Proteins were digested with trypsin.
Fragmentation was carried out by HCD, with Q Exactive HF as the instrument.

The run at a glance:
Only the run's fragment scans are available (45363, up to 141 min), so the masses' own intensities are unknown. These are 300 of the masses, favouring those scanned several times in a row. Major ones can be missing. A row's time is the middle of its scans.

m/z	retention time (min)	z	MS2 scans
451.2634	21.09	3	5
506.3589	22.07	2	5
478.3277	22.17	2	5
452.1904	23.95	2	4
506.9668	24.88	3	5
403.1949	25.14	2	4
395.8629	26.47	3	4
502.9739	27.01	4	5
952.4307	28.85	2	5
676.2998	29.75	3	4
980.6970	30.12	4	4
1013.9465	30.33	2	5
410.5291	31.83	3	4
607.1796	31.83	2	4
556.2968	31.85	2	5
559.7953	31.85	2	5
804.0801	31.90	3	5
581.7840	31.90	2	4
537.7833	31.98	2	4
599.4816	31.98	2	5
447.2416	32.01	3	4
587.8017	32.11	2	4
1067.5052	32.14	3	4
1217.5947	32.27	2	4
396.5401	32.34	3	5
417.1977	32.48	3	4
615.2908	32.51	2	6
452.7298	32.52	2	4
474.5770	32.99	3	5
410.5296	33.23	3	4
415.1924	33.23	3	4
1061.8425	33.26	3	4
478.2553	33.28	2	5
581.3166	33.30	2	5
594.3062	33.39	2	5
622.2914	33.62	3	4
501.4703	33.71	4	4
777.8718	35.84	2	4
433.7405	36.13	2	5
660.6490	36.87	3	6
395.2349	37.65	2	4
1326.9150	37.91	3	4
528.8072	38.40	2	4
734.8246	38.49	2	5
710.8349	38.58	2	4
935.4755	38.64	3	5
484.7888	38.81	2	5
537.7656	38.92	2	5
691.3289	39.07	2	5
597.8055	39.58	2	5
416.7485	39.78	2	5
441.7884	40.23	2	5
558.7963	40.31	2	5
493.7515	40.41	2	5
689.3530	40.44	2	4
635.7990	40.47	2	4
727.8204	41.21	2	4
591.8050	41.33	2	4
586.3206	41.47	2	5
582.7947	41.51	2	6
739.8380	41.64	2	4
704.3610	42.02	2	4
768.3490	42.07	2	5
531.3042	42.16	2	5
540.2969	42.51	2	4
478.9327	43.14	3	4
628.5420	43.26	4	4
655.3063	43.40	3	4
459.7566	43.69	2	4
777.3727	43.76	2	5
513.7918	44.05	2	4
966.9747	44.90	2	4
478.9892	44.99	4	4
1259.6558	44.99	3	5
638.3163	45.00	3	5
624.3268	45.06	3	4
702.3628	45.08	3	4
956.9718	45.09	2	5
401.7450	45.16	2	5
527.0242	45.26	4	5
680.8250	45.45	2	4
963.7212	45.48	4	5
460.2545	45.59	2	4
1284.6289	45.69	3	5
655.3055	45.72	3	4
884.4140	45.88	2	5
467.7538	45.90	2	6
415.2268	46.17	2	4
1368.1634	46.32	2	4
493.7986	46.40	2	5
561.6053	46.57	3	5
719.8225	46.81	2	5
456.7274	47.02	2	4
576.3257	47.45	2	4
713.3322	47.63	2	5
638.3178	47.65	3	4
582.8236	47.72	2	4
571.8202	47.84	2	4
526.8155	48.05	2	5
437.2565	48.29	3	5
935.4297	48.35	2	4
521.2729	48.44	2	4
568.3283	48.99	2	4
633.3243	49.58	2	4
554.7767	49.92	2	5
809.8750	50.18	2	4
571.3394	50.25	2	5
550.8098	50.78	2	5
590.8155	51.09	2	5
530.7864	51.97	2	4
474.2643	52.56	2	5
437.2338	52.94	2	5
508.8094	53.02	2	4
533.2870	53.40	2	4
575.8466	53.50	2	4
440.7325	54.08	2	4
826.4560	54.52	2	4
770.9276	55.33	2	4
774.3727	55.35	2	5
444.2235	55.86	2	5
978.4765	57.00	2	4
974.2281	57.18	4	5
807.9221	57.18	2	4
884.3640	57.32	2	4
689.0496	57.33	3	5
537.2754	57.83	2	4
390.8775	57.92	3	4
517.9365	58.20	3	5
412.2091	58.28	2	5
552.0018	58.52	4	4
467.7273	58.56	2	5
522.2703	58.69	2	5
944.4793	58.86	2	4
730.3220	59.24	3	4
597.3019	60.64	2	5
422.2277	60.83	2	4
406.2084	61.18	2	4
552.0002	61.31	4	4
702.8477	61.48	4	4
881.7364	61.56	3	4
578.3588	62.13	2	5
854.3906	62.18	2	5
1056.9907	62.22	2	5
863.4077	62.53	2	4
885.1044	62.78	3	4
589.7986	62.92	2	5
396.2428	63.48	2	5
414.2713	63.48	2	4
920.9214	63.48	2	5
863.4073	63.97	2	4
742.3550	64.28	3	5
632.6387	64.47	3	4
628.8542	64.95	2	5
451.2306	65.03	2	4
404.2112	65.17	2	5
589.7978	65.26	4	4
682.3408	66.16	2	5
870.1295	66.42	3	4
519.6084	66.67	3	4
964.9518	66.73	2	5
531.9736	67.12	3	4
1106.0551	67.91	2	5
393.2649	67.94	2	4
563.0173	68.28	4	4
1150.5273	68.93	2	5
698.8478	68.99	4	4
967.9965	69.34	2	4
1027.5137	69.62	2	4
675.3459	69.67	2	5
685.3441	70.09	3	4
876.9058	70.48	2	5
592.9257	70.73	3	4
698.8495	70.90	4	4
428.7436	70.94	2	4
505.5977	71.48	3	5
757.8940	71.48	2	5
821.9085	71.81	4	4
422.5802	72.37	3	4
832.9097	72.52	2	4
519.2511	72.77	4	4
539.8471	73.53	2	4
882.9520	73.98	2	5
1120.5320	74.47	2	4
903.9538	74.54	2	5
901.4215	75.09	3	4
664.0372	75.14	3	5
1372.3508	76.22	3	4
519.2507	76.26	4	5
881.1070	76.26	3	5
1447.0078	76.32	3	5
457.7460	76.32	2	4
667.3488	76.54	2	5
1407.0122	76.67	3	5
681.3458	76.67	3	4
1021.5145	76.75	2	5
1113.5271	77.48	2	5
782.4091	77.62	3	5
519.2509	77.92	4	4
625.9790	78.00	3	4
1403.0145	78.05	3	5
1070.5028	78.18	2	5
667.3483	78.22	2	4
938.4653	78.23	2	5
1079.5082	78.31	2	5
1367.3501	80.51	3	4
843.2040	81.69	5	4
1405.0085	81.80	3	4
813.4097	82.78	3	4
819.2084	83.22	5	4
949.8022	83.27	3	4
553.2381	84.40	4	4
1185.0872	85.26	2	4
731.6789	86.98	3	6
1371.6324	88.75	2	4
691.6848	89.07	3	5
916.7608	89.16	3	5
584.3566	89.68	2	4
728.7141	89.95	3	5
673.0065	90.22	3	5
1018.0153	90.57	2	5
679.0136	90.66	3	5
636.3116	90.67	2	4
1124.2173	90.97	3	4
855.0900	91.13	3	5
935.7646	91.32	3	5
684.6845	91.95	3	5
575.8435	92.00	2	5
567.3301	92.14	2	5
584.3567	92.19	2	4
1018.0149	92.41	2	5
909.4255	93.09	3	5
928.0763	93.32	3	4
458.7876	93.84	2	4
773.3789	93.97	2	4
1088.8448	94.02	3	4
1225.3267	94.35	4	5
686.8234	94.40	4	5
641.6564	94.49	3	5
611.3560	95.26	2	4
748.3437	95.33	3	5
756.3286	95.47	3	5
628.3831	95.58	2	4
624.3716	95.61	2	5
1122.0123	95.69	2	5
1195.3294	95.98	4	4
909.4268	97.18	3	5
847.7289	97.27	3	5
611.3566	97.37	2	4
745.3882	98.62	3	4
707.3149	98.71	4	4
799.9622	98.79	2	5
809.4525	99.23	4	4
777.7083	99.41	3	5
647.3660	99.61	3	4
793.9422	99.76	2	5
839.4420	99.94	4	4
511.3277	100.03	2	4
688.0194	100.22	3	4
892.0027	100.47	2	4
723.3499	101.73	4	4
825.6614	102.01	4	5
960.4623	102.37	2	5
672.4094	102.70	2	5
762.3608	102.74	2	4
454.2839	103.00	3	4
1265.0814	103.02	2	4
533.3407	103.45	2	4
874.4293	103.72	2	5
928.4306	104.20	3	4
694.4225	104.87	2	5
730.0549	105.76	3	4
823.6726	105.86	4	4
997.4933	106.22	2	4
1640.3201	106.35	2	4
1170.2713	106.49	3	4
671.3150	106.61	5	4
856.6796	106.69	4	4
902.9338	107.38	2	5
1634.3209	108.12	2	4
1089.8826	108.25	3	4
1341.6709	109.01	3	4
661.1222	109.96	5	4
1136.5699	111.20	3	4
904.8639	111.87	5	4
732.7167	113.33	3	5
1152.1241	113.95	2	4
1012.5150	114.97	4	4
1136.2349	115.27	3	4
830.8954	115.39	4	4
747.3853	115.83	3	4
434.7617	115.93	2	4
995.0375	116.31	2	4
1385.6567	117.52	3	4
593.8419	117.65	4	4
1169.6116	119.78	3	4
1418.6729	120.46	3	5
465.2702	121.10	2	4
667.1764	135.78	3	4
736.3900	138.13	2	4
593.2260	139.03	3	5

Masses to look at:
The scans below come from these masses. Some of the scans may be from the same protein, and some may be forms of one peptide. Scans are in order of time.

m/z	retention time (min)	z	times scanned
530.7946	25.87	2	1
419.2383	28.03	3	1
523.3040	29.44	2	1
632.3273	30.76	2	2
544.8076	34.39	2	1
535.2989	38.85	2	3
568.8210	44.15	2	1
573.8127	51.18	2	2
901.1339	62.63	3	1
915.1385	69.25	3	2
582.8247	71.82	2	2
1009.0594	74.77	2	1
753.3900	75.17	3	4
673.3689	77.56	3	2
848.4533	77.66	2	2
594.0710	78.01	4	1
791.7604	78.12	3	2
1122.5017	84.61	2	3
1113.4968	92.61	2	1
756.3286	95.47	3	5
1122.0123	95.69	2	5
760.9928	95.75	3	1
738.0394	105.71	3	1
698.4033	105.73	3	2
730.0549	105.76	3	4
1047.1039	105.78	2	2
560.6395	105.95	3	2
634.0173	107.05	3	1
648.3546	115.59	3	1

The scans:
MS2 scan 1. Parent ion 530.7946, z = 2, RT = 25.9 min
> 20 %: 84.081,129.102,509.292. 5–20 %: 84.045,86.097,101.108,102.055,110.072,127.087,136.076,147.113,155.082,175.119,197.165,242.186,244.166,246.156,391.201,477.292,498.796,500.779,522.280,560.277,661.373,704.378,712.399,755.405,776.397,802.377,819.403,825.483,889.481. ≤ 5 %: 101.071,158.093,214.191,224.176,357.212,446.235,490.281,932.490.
Peaks accounted for: 84.081 -> immonium K-17; 86.097 -> immonium L/I; 101.108 -> a1; 129.102 -> y1-18; 147.113 -> y1; 214.191 -> a2; 224.176 -> b2-18; 242.186 -> b2; 244.166 -> y2; 357.212 -> b3; 391.201 -> y3; 498.796 -> precursor-64^2+; 522.280 -> precursor-17^2+; 704.378 -> y6; 755.405 -> y7-64; 802.377 -> y7-17; 819.403 -> y7; 932.490 -> y8
Top candidate: KIDAAK(+43.01)M(+15.99)PK, 85%; else none of these, 15%

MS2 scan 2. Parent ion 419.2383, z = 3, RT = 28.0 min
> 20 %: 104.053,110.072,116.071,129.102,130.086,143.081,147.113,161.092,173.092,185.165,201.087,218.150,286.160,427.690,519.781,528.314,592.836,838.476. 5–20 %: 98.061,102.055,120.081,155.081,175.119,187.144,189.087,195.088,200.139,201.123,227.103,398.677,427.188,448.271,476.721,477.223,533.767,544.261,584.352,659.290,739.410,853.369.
Peaks accounted for: 102.055 -> immonium E; 129.102 -> y1-18; 130.086 -> y1-17; 147.113 -> y1; 173.092 -> a2; 200.139 -> y2-18; 201.087 -> b2; 201.123 -> y2-17; 218.150 -> y2; 519.781 -> b9^2+; 528.314 -> y9^2+; 584.352 -> b5; 592.836 -> y10^2+
Top candidate: AEVRKPELDAK, 99%

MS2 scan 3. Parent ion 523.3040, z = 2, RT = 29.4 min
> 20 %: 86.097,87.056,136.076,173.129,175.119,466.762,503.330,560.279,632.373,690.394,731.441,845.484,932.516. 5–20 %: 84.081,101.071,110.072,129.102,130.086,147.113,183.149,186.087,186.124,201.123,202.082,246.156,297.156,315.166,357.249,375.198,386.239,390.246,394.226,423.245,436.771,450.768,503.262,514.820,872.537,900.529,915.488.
Peaks accounted for: 84.081 -> immonium K-17; 86.097 -> immonium L/I; 87.056 -> immonium N; 173.129 -> a2; 175.119 -> y1; 201.123 -> b2; 202.082 -> int SN; 297.156 -> b3-18; 315.166 -> b3; 390.246 -> y3; 423.245 -> y7^2+; 466.762 -> y8^2+; 503.330 -> y4; 632.373 -> y5; 731.441 -> y6; 845.484 -> y7; 915.488 -> y8-17; 932.516 -> y8
Top candidate: ISNVELSKR, 99%

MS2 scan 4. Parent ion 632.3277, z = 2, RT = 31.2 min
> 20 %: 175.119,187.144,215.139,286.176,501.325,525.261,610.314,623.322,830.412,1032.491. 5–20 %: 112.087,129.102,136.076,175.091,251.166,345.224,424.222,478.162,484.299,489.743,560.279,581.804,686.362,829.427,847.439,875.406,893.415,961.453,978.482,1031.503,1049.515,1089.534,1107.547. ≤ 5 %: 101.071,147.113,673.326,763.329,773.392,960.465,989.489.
Peaks accounted for: 112.087 -> immonium R-17; 175.119 -> y1; 187.144 -> a2; 215.139 -> b2; 286.176 -> b3; 424.222 -> y8^2+; 484.299 -> y4-17; 489.743 -> y9^2+; 501.325 -> y4; 525.261 -> y10^2+; 581.804 -> y11^2+; 623.322 -> precursor-18^2+; 686.362 -> y6-17; 763.329 -> b8; 773.392 -> y7-17; 829.427 -> y8-18; 830.412 -> y8-17; 847.439 -> y8; 960.465 -> y9-18; 961.453 -> y9-17; 978.482 -> y9; 1031.503 -> y10-18; 1032.491 -> y10-17; 1049.515 -> y10; 1089.534 -> b11
Top candidate: TIAMGSSDGLRR, 99%

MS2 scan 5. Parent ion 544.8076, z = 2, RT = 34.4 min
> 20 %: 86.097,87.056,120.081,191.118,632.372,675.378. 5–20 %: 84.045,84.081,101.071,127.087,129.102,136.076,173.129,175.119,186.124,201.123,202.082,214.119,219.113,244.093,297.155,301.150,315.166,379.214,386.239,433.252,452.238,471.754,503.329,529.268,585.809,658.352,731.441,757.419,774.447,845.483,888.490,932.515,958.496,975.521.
Compared with scan 3, the neutral mass is about 43.01 Da heavier. Shared peaks include that scan's b2, b3 and y1. Moved by the same mass: scan 3's y3 to 433.252, y5 to 675.378, y6 to 774.447, y7 to 888.490, y8 to 975.521.
Peaks accounted for: 84.045 -> immonium E-18; 86.097 -> immonium L/I; 87.056 -> immonium N; 173.129 -> a2; 175.119 -> y1; 186.124 -> int NV-28; 201.123 -> b2; 202.082 -> int SN; 214.119 -> int NV; 297.155 -> b3-18; 301.150 -> int SNV; 315.166 -> b3; 379.214 -> y6-17^2+; 433.252 -> y3; 658.352 -> y5-17; 675.378 -> y5; 757.419 -> y6-17; 774.447 -> y6; 888.490 -> y7; 958.496 -> y8-17; 975.521 -> y8
Top candidate: ISNVELSK(+43.01)R, 85%; else none of these, 15%

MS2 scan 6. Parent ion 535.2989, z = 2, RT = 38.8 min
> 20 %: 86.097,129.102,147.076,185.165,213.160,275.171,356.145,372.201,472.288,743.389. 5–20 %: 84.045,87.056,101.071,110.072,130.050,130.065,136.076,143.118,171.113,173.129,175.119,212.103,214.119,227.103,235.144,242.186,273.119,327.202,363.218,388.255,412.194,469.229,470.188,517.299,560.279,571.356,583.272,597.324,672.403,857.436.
Peaks accounted for: 84.045 -> immonium E-18; 86.097 -> immonium L/I; 87.056 -> immonium N; 101.071 -> immonium Q; 130.050 -> y1-17; 147.076 -> y1; 185.165 -> a2; 212.103 -> int NP; 213.160 -> b2; 214.119 -> int VN; 227.103 -> int PE; 242.186 -> int LK; 275.171 -> y2; 327.202 -> b3; 356.145 -> int PEE; 372.201 -> y6^2+; 388.255 -> y3; 469.229 -> int PEEL; 470.188 -> int NPEE; 517.299 -> y4; 597.324 -> int PEELK; 743.389 -> y6; 857.436 -> y7
Top candidate: LVNPEELKQ, 99%

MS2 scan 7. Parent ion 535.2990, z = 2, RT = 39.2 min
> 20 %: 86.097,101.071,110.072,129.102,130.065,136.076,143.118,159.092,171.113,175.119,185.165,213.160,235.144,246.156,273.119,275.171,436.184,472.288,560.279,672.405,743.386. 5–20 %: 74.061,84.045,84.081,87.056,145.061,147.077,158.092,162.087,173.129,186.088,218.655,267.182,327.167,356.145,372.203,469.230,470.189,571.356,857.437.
The same precursor as scan 6 and at about the same time. The peaks in common include scan 6's b2, y1, y2, y6^2+ and y7.
Peaks accounted for: 84.045 -> immonium E-18; 84.081 -> immonium K-17; 86.097 -> immonium L/I; 87.056 -> immonium N; 101.071 -> immonium Q; 147.077 -> y1; 185.165 -> a2; 213.160 -> b2; 275.171 -> y2; 356.145 -> int PEE; 372.203 -> y6^2+; 469.230 -> int PEEL; 470.189 -> int NPEE; 857.437 -> y7
Top candidate: LVNPEELKQ, 55%; else none of these, 45%

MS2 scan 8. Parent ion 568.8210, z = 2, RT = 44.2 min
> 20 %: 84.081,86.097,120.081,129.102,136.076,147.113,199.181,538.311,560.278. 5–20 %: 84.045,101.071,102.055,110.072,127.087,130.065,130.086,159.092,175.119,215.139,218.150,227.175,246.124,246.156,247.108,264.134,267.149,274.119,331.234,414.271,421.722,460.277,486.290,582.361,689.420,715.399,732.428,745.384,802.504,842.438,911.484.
Peaks accounted for: 84.045 -> immonium E-18; 84.081 -> immonium K-17; 86.097 -> immonium L/I; 101.071 -> a1; 102.055 -> immonium E; 129.102 -> y1-18; 130.086 -> y1-17; 136.076 -> immonium Y; 147.113 -> y1; 218.150 -> y2; 264.134 -> a2; 274.119 -> b2-18; 331.234 -> y3; 460.277 -> y4; 715.399 -> y6-17; 732.428 -> y6
Top candidate: QYLTK(+43.01)ELAK, 50%; else (+43.01)-QYLTKELAK, 35%; else none of these, 15%
These differ only in where the modification sits.

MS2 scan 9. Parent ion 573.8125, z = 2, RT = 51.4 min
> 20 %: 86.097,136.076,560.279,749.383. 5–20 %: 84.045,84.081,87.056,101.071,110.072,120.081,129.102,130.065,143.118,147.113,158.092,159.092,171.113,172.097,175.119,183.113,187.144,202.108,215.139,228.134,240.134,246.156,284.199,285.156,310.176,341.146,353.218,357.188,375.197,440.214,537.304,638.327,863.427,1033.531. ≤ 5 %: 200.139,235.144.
Peaks accounted for: 84.045 -> immonium Q-17; 84.081 -> immonium K-17; 86.097 -> immonium L/I; 87.056 -> immonium N; 101.071 -> immonium Q; 129.102 -> y1-18; 136.076 -> immonium Y; 143.118 -> a2; 147.113 -> y1; 171.113 -> b2; 200.139 -> int LN-28; 228.134 -> int LN; 284.199 -> b3; 285.156 -> int GLN; 310.176 -> y2; 341.146 -> int PDQ; 375.197 -> y6^2+; 440.214 -> int LNPD; 537.304 -> y4; 749.383 -> y6; 863.427 -> y7; 1033.531 -> y9
Top candidate: LGLNPDQVYK, 99%

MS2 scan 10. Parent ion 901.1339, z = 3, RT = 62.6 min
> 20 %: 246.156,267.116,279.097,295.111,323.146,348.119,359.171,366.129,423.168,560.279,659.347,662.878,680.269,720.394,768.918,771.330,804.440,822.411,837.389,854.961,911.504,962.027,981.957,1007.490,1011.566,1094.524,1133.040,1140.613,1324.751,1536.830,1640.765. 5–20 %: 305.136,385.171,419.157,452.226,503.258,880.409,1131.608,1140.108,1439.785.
Peaks accounted for: 267.116 -> a2; 295.111 -> b2; 359.171 -> b3-64; 385.171 -> int TAPN(+0.98); 423.168 -> b3; 662.878 -> y12^2+; 680.269 -> b5; 720.394 -> y13^2+; 768.918 -> y14^2+; 804.440 -> y15^2+; 854.961 -> y16^2+; 911.504 -> y17^2+; 962.027 -> y18^2+; 1011.566 -> y19^2+; 1094.524 -> b9; 1131.608 -> y21-17^2+; 1140.108 -> y21^2+; 1140.613 -> y21^2+ iso1; 1324.751 -> y12; 1439.785 -> y13; 1536.830 -> y14
Top candidate: M(+15.99)FQQEVTITAPN(+0.98)GLHTRPAAQFVK, 90%

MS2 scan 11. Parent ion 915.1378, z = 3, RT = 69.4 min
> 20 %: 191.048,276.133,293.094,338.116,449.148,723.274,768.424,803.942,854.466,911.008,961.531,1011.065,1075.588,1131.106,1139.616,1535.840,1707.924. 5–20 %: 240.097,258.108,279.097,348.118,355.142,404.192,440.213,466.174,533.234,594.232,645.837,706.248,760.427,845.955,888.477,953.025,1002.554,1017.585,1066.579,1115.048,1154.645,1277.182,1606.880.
Peaks accounted for: 191.048 -> b1; 240.097 -> int QE-18; 258.108 -> int QE; 276.133 -> int FQ; 338.116 -> b2; 404.192 -> int FQQ; 449.148 -> b3-17; 466.174 -> b3; 533.234 -> int FQQE; 594.232 -> b4; 706.248 -> b5-17; 723.274 -> b5; 760.427 -> y7; 768.424 -> y14^2+; 803.942 -> y15^2+; 845.955 -> y16-17^2+; 854.466 -> y16^2+; 911.008 -> y17^2+; 953.025 -> y18-17^2+; 961.531 -> y18^2+; 1002.554 -> y19-17^2+; 1011.065 -> y19^2+; 1017.585 -> y9; 1066.579 -> y20-18^2+; 1075.588 -> y20^2+; 1131.106 -> y21-17^2+; 1139.616 -> y21^2+; 1154.645 -> y10; 1277.182 -> y23^2+; 1535.840 -> y14; 1606.880 -> y15; 1707.924 -> y16
Top candidate: (+43.01)-M(+15.99)FQQEVTITAPNGLHTRPAAQFVK, 90%

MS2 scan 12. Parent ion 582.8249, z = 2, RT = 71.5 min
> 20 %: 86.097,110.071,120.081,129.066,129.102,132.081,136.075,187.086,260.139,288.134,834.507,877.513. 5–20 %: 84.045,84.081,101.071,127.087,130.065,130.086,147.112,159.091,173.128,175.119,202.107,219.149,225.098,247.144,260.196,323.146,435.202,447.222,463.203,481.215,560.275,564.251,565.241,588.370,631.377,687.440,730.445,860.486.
Peaks accounted for: 84.045 -> immonium E-18; 84.081 -> immonium K-17; 86.097 -> immonium L/I; 120.081 -> immonium F; 129.102 -> y1-18; 130.086 -> y1-17; 147.112 -> y1; 159.091 -> immonium W; 219.149 -> int FV-28; 247.144 -> int FV; 260.139 -> a2; 260.196 -> y2; 288.134 -> b2; 435.202 -> b3; 447.222 -> int FVEA; 631.377 -> y5; 730.445 -> y6; 860.486 -> y7-17; 877.513 -> y7
Top candidate: TWFVEAK(+43.01)LK, 90%

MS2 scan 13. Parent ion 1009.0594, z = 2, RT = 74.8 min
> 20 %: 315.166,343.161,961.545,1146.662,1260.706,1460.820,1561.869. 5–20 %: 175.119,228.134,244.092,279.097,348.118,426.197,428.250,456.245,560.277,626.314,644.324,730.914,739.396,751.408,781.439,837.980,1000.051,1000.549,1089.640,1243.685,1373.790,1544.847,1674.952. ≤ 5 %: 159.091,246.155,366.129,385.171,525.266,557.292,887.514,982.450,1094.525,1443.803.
Peaks accounted for: 175.119 -> y1; 228.134 -> int LN; 244.092 -> b3; 315.166 -> a4; 343.161 -> b4; 428.250 -> a5; 456.245 -> b5; 557.292 -> b6; 626.314 -> b7-18; 644.324 -> b7; 730.914 -> y14^2+; 739.396 -> b8-18; 751.408 -> y7; 781.439 -> y15^2+; 837.980 -> y16^2+; 887.514 -> y17^2+; 961.545 -> y9; 1000.051 -> precursor-18^2+; 1000.549 -> precursor-17^2+; 1089.640 -> y10; 1146.662 -> y11; 1243.685 -> y12-17; 1260.706 -> y12; 1373.790 -> y13; 1443.803 -> y14-17; 1460.820 -> y14; 1544.847 -> y15-17; 1561.869 -> y15; 1674.952 -> y16
Top candidate: AGDVITSLNGKPISSFAALR, 99%

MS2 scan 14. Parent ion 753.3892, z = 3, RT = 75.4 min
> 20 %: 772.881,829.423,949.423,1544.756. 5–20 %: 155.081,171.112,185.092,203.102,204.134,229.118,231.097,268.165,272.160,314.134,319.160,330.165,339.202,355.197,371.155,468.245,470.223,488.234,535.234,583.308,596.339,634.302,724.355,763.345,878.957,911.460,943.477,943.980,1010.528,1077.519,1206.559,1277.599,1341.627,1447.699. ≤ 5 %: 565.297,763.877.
Peaks accounted for: none made
Top candidate: not identified

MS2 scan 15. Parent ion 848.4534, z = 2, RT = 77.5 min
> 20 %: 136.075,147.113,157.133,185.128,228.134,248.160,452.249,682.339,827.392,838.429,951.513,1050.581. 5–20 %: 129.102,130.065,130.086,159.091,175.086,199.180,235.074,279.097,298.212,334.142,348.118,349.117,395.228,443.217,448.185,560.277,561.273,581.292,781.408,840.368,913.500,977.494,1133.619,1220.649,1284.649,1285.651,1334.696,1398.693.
Peaks accounted for: 129.102 -> y1-18; 130.086 -> y1-17; 147.113 -> y1; 157.133 -> a2; 185.128 -> b2; 228.134 -> int LN; 235.074 -> int SM(+15.99); 248.160 -> y2; 298.212 -> b3; 334.142 -> int SM(+15.99)V; 349.117 -> int NSM(+15.99); 395.228 -> y3; 448.185 -> int NSM(+15.99)V; 452.249 -> y4; 581.292 -> y5; 682.339 -> y6; 781.408 -> y7; 838.429 -> y8; 951.513 -> y9; 1050.581 -> y10; 1133.619 -> y11-64; 1220.649 -> y12-64; 1284.649 -> y12; 1285.651 -> y12 iso1; 1334.696 -> y13-64; 1398.693 -> y13
Top candidate: ALLNSM(+15.99)VIGVTEGFTK, 99%

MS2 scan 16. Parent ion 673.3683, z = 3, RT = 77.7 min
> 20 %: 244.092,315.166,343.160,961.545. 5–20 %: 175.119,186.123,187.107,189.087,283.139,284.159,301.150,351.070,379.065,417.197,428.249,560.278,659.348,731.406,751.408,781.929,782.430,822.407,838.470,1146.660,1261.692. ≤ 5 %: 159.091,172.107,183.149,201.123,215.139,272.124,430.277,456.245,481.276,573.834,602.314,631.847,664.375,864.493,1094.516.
Relative to scan 13, this peptide measures about 0.98 Da heavier. The peaks in common include scan 13's b3, b4, b5, y1, y7, y9 and y11. Moved by the same mass, divided by the ion's charge: that scan's y12 to 1261.692, y14^2+ to 731.406, y15^2+ to 781.929, y16^2+ to 838.470.
Peaks accounted for: 175.119 -> y1; 186.123 -> int GK; 189.087 -> int TS; 201.123 -> int SL; 215.139 -> int IT; 244.092 -> b3; 272.124 -> int GDV; 301.150 -> int N(+0.98)GK; 315.166 -> a4; 343.160 -> b4; 417.197 -> int TSLN(+0.98); 428.249 -> a5; 430.277 -> y4; 456.245 -> b5; 481.276 -> y9^2+; 573.834 -> y11^2+; 664.375 -> y6; 731.406 -> y14^2+; 751.408 -> y7; 781.929 -> y15^2+; 782.430 -> y15^2+ iso1; 838.470 -> y16^2+; 864.493 -> y8; 961.545 -> y9; 1146.660 -> y11; 1261.692 -> y12
Top candidate: AGDVITSLN(+0.98)GKPISSFAALR, 99%

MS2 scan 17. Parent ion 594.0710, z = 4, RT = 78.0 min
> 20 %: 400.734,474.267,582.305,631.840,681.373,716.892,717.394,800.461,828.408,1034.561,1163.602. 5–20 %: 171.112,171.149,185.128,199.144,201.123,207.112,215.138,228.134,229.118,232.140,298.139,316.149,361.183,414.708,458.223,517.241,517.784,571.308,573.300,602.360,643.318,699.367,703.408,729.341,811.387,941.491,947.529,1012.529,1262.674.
Peaks accounted for: 171.112 -> int AV; 171.149 -> int VV-28; 185.128 -> int LA; 199.144 -> int VV; 201.123 -> int DL-28; 229.118 -> int DL; 232.140 -> y2; 298.139 -> int VES-18; 316.149 -> int VES; 361.183 -> y3; 400.734 -> y7^2+; 414.708 -> b7^2+; 474.267 -> y4; 517.784 -> y9^2+; 573.300 -> y10-18^2+; 582.305 -> y10^2+; 602.360 -> y5; 631.840 -> y11^2+; 681.373 -> y12^2+; 699.367 -> b6; 703.408 -> y6; 716.892 -> y13^2+; 717.394 -> y13^2+ iso1; 800.461 -> y7; 811.387 -> b7-17; 828.408 -> b7; 941.491 -> b8; 947.529 -> y8; 1012.529 -> b9; 1034.561 -> y9; 1163.602 -> y10; 1262.674 -> y11
Top candidate: (+43.01)-VKEDLAELAVVESFPTKIEGR, 65%; else VK(+43.01)EDLAELAVVESFPTKIEGR, 10%; else none of these, 25%
These differ only in where the modification sits.

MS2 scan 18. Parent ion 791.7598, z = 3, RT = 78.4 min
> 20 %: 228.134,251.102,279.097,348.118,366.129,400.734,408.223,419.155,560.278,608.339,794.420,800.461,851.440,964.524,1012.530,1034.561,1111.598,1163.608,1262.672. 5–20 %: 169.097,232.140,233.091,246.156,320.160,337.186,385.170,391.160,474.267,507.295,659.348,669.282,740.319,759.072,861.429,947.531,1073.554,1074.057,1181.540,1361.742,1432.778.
Peaks accounted for: none made
Top candidate: not identified

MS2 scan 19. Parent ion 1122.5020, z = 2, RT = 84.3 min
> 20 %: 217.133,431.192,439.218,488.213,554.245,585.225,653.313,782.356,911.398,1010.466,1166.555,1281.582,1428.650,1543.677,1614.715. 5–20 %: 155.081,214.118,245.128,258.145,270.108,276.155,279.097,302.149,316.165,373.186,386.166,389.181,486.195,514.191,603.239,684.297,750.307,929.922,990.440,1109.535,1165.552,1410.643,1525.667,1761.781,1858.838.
Peaks accounted for: 155.081 -> int GP; 214.118 -> b2; 217.133 -> int PF-28; 245.128 -> int PF; 258.145 -> y2-18; 270.108 -> int DGP; 276.155 -> y2; 279.097 -> int DY; 302.149 -> int GPF; 316.165 -> int PFA; 373.186 -> int GPFA; 386.166 -> b4; 431.192 -> int PFAD; 439.218 -> y3; 554.245 -> y4; 653.313 -> y5; 684.297 -> b7-17; 782.356 -> y6; 911.398 -> y7; 929.922 -> y16^2+; 1010.466 -> y8; 1109.535 -> y9; 1166.555 -> y10; 1281.582 -> y11; 1410.643 -> y12-18; 1428.650 -> y12; 1525.667 -> y13-18; 1543.677 -> y13; 1614.715 -> y14; 1761.781 -> y15; 1858.838 -> y16
Top candidate: VNDGPFADFN(+0.98)GVVEEVDYEK, 99%

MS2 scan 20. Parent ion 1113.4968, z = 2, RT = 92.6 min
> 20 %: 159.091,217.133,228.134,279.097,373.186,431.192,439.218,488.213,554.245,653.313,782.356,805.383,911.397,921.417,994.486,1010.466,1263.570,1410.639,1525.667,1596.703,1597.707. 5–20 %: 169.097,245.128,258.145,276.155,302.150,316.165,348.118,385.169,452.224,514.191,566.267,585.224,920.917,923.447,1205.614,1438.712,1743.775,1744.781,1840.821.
Relative to scan 19, this peptide measures about 18.01 Da lighter. The peaks in common include scan 19's y2, y3, y4, y5, y6, y7 and y8. Moved by the same mass: scan 19's y11 to 1263.570, y12 to 1410.639, y13 to 1525.667, y14 to 1596.703, y15 to 1743.775.
Peaks accounted for: 217.133 -> int PF-28; 245.128 -> int PF; 258.145 -> y2-18; 276.155 -> y2; 279.097 -> int DY; 302.150 -> int GPF; 316.165 -> int PFA; 373.186 -> int GPFA; 431.192 -> int PFAD; 439.218 -> y3; 554.245 -> y4; 653.313 -> y5; 782.356 -> y6; 911.397 -> y7; 920.917 -> y16^2+; 921.417 -> y16^2+ iso1; 1010.466 -> y8; 1263.570 -> y11; 1410.639 -> y12; 1525.667 -> y13; 1596.703 -> y14; 1597.707 -> y14 iso1; 1743.775 -> y15; 1744.781 -> y15 iso1; 1840.821 -> y16
Top candidate: VNDGPFADFN(-17.03)GVVEEVDYEK, 70%; else none of these, 30%

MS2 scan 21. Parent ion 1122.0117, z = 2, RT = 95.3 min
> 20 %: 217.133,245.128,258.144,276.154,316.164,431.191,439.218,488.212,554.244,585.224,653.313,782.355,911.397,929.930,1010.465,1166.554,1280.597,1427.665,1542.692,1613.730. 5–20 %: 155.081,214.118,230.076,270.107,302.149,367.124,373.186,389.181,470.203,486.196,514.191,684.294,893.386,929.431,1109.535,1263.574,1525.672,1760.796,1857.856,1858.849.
Against scan 19, the neutral mass is about 0.98 Da lighter. Shared peaks include that scan's y3, y4, y5, y6, y7, y8, y9 and y10. Shifted by that mass: that scan's y11 to 1280.597, y12 to 1427.665, y13 to 1542.692, y14 to 1613.730, y15 to 1760.796.
Peaks accounted for: 155.081 -> int GP; 214.118 -> b2; 217.133 -> int PF-28; 230.076 -> int ND; 245.128 -> int PF; 258.144 -> y2-18; 270.107 -> int DGP; 276.154 -> y2; 302.149 -> int GPF; 316.164 -> int PFA; 373.186 -> int GPFA; 431.191 -> int PFAD; 439.218 -> y3; 554.244 -> y4; 653.313 -> y5; 684.294 -> b7-17; 782.355 -> y6; 893.386 -> y7-18; 911.397 -> y7; 929.431 -> y16^2+; 929.930 -> y16^2+ iso1; 1010.465 -> y8; 1109.535 -> y9; 1166.554 -> y10; 1263.574 -> y11-17; 1280.597 -> y11; 1427.665 -> y12; 1525.672 -> y13-17; 1542.692 -> y13; 1613.730 -> y14; 1760.796 -> y15; 1857.856 -> y16; 1858.849 -> y16 iso1
Top candidate: VNDGPFADFNGVVEEVDYEK, 99%

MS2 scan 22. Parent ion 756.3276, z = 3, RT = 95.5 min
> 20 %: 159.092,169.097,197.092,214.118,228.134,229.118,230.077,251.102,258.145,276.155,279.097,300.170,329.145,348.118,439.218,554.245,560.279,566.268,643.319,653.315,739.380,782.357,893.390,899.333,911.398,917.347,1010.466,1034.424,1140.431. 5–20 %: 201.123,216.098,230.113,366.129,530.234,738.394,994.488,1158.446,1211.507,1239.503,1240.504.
Compared with scan 21, the neutral mass is about 23.95 Da heavier. The peaks in common include that scan's b2, y2, y3, y4, y5, y6, y7 and y8.
Peaks accounted for: 197.092 -> b2-17; 201.123 -> int VE-28; 214.118 -> b2; 229.118 -> int VE; 230.077 -> int ND; 251.102 -> int DY-28; 258.145 -> y2-18; 276.155 -> y2; 279.097 -> int DY; 329.145 -> b3; 439.218 -> y3; 554.245 -> y4; 653.315 -> y5; 782.357 -> y6; 893.390 -> y7-18; 911.398 -> y7; 1010.466 -> y8; 1140.431 -> b11-18; 1158.446 -> b11; 1239.503 -> b12-18; 1240.504 -> b12-18 iso1
Top candidate: VNDGPFADFNGVVEEVDYEK, carrying an aluminium ion in place of three protons (+23.958 Da) at an undetermined site, 90%

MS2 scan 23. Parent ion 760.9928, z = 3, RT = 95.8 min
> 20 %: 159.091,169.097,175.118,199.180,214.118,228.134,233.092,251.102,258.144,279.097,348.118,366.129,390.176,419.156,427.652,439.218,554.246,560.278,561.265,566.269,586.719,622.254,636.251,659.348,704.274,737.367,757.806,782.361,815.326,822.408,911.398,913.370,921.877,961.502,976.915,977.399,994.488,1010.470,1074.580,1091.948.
Peaks accounted for: 214.118 -> b2; 258.144 -> y2-18; 439.218 -> y3; 554.246 -> y4; 782.361 -> y6; 911.398 -> y7; 976.915 -> y17^2+; 1010.470 -> y8
Top candidate: VNDGPFADFNGVVEEVDYEK, carrying a calcium ion in place of two protons (+37.947 Da) at an undetermined site, 40%; else none of these, 60%

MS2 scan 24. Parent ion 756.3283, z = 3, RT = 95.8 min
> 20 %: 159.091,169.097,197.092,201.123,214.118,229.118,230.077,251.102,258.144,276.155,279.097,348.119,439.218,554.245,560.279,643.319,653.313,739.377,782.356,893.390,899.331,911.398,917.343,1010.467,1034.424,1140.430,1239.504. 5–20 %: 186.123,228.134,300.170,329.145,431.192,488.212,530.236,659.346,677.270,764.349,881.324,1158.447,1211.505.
Peaks accounted for: none made
Top candidate: unknown

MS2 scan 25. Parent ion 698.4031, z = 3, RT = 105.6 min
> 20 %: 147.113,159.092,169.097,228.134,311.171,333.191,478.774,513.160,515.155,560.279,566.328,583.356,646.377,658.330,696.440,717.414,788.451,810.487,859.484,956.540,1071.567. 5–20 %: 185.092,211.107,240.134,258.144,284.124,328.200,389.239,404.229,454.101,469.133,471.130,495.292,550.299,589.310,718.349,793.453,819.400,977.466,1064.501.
Peaks accounted for: 147.113 -> y1; 169.097 -> int PA; 228.134 -> int IN; 240.134 -> int PAA; 258.144 -> y2-18; 284.124 -> int DPA; 311.171 -> b3-17; 328.200 -> b3; 389.239 -> y3; 478.774 -> y10^2+; 495.292 -> b5-17; 566.328 -> b6-17; 583.356 -> b6; 646.377 -> y6; 696.440 -> b7; 717.414 -> y7; 788.451 -> y8; 793.453 -> b8-17; 810.487 -> b8; 859.484 -> y9; 956.540 -> y10; 1071.567 -> y11
Top candidate: GVK(+43.01)ALAINLVDPAAAGTVIEK, 70%; else (+43.01)-GVKALAINLVDPAAAGTVIEK, 15%
These differ only in where the modification sits.

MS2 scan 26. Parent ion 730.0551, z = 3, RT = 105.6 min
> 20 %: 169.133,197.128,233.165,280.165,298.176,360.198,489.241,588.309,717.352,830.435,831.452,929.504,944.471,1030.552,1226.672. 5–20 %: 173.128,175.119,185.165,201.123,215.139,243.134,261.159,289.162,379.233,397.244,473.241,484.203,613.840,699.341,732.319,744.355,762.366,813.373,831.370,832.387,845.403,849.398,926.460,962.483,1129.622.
Peaks accounted for: 169.133 -> int PV-28; 173.128 -> int SI-28; 175.119 -> y1; 197.128 -> int PV; 201.123 -> int SI; 215.139 -> int IE-28; 233.165 -> a2; 243.134 -> int IE; 261.159 -> b2; 280.165 -> int SIP-18; 289.162 -> y2; 298.176 -> int SIP; 360.198 -> y3; 397.244 -> int VSIP; 473.241 -> b4-18; 489.241 -> y4; 588.309 -> y5; 613.840 -> y11^2+; 699.341 -> y6-18; 717.352 -> y6; 744.355 -> b7-18; 762.366 -> b7; 830.435 -> y7; 849.398 -> b8; 929.504 -> y8; 944.471 -> b9-18; 962.483 -> b9; 1030.552 -> y9; 1129.622 -> y10; 1226.672 -> y11
Top candidate: IFTEDGVSIPVTVIEVEANR, 99%

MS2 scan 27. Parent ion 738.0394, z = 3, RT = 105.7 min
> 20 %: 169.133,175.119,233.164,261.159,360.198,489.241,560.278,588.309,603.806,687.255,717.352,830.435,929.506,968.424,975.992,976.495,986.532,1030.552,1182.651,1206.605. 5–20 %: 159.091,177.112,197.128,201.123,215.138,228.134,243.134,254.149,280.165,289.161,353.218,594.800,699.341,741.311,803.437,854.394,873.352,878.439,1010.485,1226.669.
Compared with scan 26, the neutral mass is about 23.95 Da heavier. The peaks in common include that scan's y3, y4, y5, y6, y7, y8, y9 and y11. Moved by the same mass: that scan's b8 to 873.352.
Peaks accounted for: 169.133 -> int PV-28; 175.119 -> y1; 197.128 -> int PV; 201.123 -> int SI; 215.138 -> int IE-28; 233.164 -> a2; 243.134 -> int IE; 261.159 -> b2; 289.161 -> y2; 360.198 -> y3; 489.241 -> y4; 588.309 -> y5; 687.255 -> b6; 699.341 -> y6-18; 717.352 -> y6; 830.435 -> y7; 873.352 -> b8; 929.506 -> y8; 968.424 -> b9-18; 1030.552 -> y9; 1226.669 -> y11
Top candidate: IFTEDGVSIPVTVIEVEANR and an aluminium ion in place of three protons (+23.958 Da), position not fixed by the fragments, 90%

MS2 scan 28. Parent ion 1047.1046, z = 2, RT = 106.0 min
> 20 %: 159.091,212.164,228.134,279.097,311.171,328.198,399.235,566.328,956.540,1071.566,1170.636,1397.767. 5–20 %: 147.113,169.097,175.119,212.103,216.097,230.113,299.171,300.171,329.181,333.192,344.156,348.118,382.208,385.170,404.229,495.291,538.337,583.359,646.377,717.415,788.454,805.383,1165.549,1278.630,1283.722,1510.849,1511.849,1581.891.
Peaks accounted for: 147.113 -> y1; 169.097 -> int PA; 212.103 -> int AGT-18; 228.134 -> int IN; 230.113 -> int AGT; 299.171 -> int AIN; 311.171 -> b3-17; 328.198 -> b3; 329.181 -> int AGTV; 382.208 -> b4-17; 399.235 -> b4; 495.291 -> b5-17; 566.328 -> b6-17; 583.359 -> b6; 646.377 -> y6; 717.415 -> y7; 788.454 -> y8; 956.540 -> y10; 1071.566 -> y11; 1170.636 -> y12; 1283.722 -> y13; 1397.767 -> y14; 1510.849 -> y15; 1511.849 -> y15 iso1; 1581.891 -> y16
Top candidate: GVK(+43.01)ALAINLVDPAAAGTVIEK, 90%

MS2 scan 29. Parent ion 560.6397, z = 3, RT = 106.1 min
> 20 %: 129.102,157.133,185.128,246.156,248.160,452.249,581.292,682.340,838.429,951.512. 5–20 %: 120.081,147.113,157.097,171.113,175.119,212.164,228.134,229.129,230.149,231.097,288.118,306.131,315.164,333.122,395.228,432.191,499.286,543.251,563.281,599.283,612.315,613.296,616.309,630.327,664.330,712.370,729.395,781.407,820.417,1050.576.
Relative to scan 15, this peptide measures about 15.99 Da lighter. Recurring here: scan 15's y3, y4, y5, y6, y7, y8, y9 and y10.
Peaks accounted for: 120.081 -> immonium F; 129.102 -> y1-18; 147.113 -> y1; 157.097 -> int GV; 157.133 -> a2; 171.113 -> int IG; 185.128 -> b2; 228.134 -> int LN; 230.149 -> y2-18; 231.097 -> int TE; 248.160 -> y2; 288.118 -> int TEG; 315.164 -> int LNS; 333.122 -> int NSM; 395.228 -> y3; 432.191 -> int NSMV; 452.249 -> y4; 499.286 -> b5; 563.281 -> y5-18; 581.292 -> y5; 612.315 -> b6-18; 613.296 -> b6-17; 630.327 -> b6; 664.330 -> y6-18; 682.340 -> y6; 712.370 -> b7-17; 729.395 -> b7; 781.407 -> y7; 820.417 -> y8-18; 838.429 -> y8; 951.512 -> y9; 1050.576 -> y10
Top candidate: ALLNSMVIGVTEGFTK, 99%

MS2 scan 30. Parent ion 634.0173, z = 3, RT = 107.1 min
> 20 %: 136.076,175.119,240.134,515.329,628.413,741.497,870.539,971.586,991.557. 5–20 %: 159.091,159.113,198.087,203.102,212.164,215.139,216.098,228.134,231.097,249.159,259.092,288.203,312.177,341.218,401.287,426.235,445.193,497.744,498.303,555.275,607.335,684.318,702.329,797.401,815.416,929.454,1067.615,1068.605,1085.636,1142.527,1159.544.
Peaks accounted for: 175.119 -> y1; 198.087 -> int NT-18; 203.102 -> int TE-28; 216.098 -> int NT; 228.134 -> int LN; 231.097 -> int TE; 240.134 -> b2-18; 259.092 -> int EE; 288.203 -> y2; 341.218 -> int LLN; 401.287 -> y3; 426.235 -> b4-18; 445.193 -> int SVEE; 498.303 -> y4-17; 515.329 -> y4; 555.275 -> b5-18; 628.413 -> y5; 684.318 -> b6-18; 702.329 -> b6; 741.497 -> y6; 797.401 -> b7-18; 815.416 -> b7; 870.539 -> y7; 929.454 -> b8; 971.586 -> y8; 1067.615 -> y9-18; 1068.605 -> y9-17; 1085.636 -> y9; 1142.527 -> b10-17; 1159.544 -> b10
Top candidate: EKSVEELNTELLNLLR, 99%

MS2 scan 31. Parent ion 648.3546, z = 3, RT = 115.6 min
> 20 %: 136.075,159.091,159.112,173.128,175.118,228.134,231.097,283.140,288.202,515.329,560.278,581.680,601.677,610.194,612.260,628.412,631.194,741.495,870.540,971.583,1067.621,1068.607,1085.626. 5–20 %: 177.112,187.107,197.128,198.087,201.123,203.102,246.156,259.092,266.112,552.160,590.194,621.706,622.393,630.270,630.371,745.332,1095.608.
Against scan 30, the neutral mass is about 43.01 Da heavier. Recurring here: that scan's y1, y2, y4, y5, y6, y7, y8 and y9. Moved by the same mass: that scan's b6 to 745.332.
Peaks accounted for: 159.112 -> int SV-28; 175.118 -> y1; 187.107 -> int SV; 203.102 -> int TE-28; 228.134 -> int LN; 231.097 -> int TE; 259.092 -> int EE; 283.140 -> b2-18; 288.202 -> y2; 515.329 -> y4; 628.412 -> y5; 741.495 -> y6; 745.332 -> b6; 870.540 -> y7; 971.583 -> y8; 1067.621 -> y9-18; 1068.607 -> y9-17; 1085.626 -> y9
Top candidate: EK(+43.01)SVEELNTELLNLLR, 85%; else none of these, 15%

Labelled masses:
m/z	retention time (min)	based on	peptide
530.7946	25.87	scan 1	KIDAAK(+43.01)M(+15.99)PK
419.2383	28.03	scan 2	AEVRKPELDAK
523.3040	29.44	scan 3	ISNVELSKR
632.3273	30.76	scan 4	TIAMGSSDGLRR
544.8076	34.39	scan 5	ISNVELSK(+43.01)R
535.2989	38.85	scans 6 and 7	LVNPEELKQ
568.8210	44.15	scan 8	QYLTK(+43.01)ELAK (site uncertain)
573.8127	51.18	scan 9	LGLNPDQVYK
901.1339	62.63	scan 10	M(+15.99)FQQEVTITAPN(+0.98)GLHTRPAAQFVK
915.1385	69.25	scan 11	(+43.01)-M(+15.99)FQQEVTITAPNGLHTRPAAQFVK
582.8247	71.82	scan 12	TWFVEAK(+43.01)LK
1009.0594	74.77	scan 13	AGDVITSLNGKPISSFAALR
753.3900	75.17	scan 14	unknown
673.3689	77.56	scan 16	AGDVITSLN(+0.98)GKPISSFAALR
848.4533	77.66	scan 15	ALLNSM(+15.99)VIGVTEGFTK
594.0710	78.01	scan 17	(+43.01)-VKEDLAELAVVESFPTKIEGR (uncertain)
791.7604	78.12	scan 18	unknown
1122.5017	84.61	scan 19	VNDGPFADFN(+0.98)GVVEEVDYEK
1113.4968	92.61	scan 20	VNDGPFADFN(-17.03)GVVEEVDYEK (uncertain)
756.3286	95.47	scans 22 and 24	VNDGPFADFNGVVEEVDYEK, carrying an aluminium ion in place of three protons (+23.958 Da) at an undetermined site
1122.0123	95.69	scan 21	VNDGPFADFNGVVEEVDYEK
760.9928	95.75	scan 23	VNDGPFADFNGVVEEVDYEK, carrying a calcium ion in place of two protons (+37.947 Da) at an undetermined site (only a guess)
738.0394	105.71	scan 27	IFTEDGVSIPVTVIEVEANR, carrying an aluminium ion in place of three protons (+23.958 Da) at an undetermined site
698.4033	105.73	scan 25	GVK(+43.01)ALAINLVDPAAAGTVIEK (site uncertain)
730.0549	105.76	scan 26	IFTEDGVSIPVTVIEVEANR
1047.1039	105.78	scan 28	GVK(+43.01)ALAINLVDPAAAGTVIEK
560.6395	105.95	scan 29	ALLNSMVIGVTEGFTK
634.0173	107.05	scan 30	EKSVEELNTELLNLLR
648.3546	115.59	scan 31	EK(+43.01)SVEELNTELLNLLR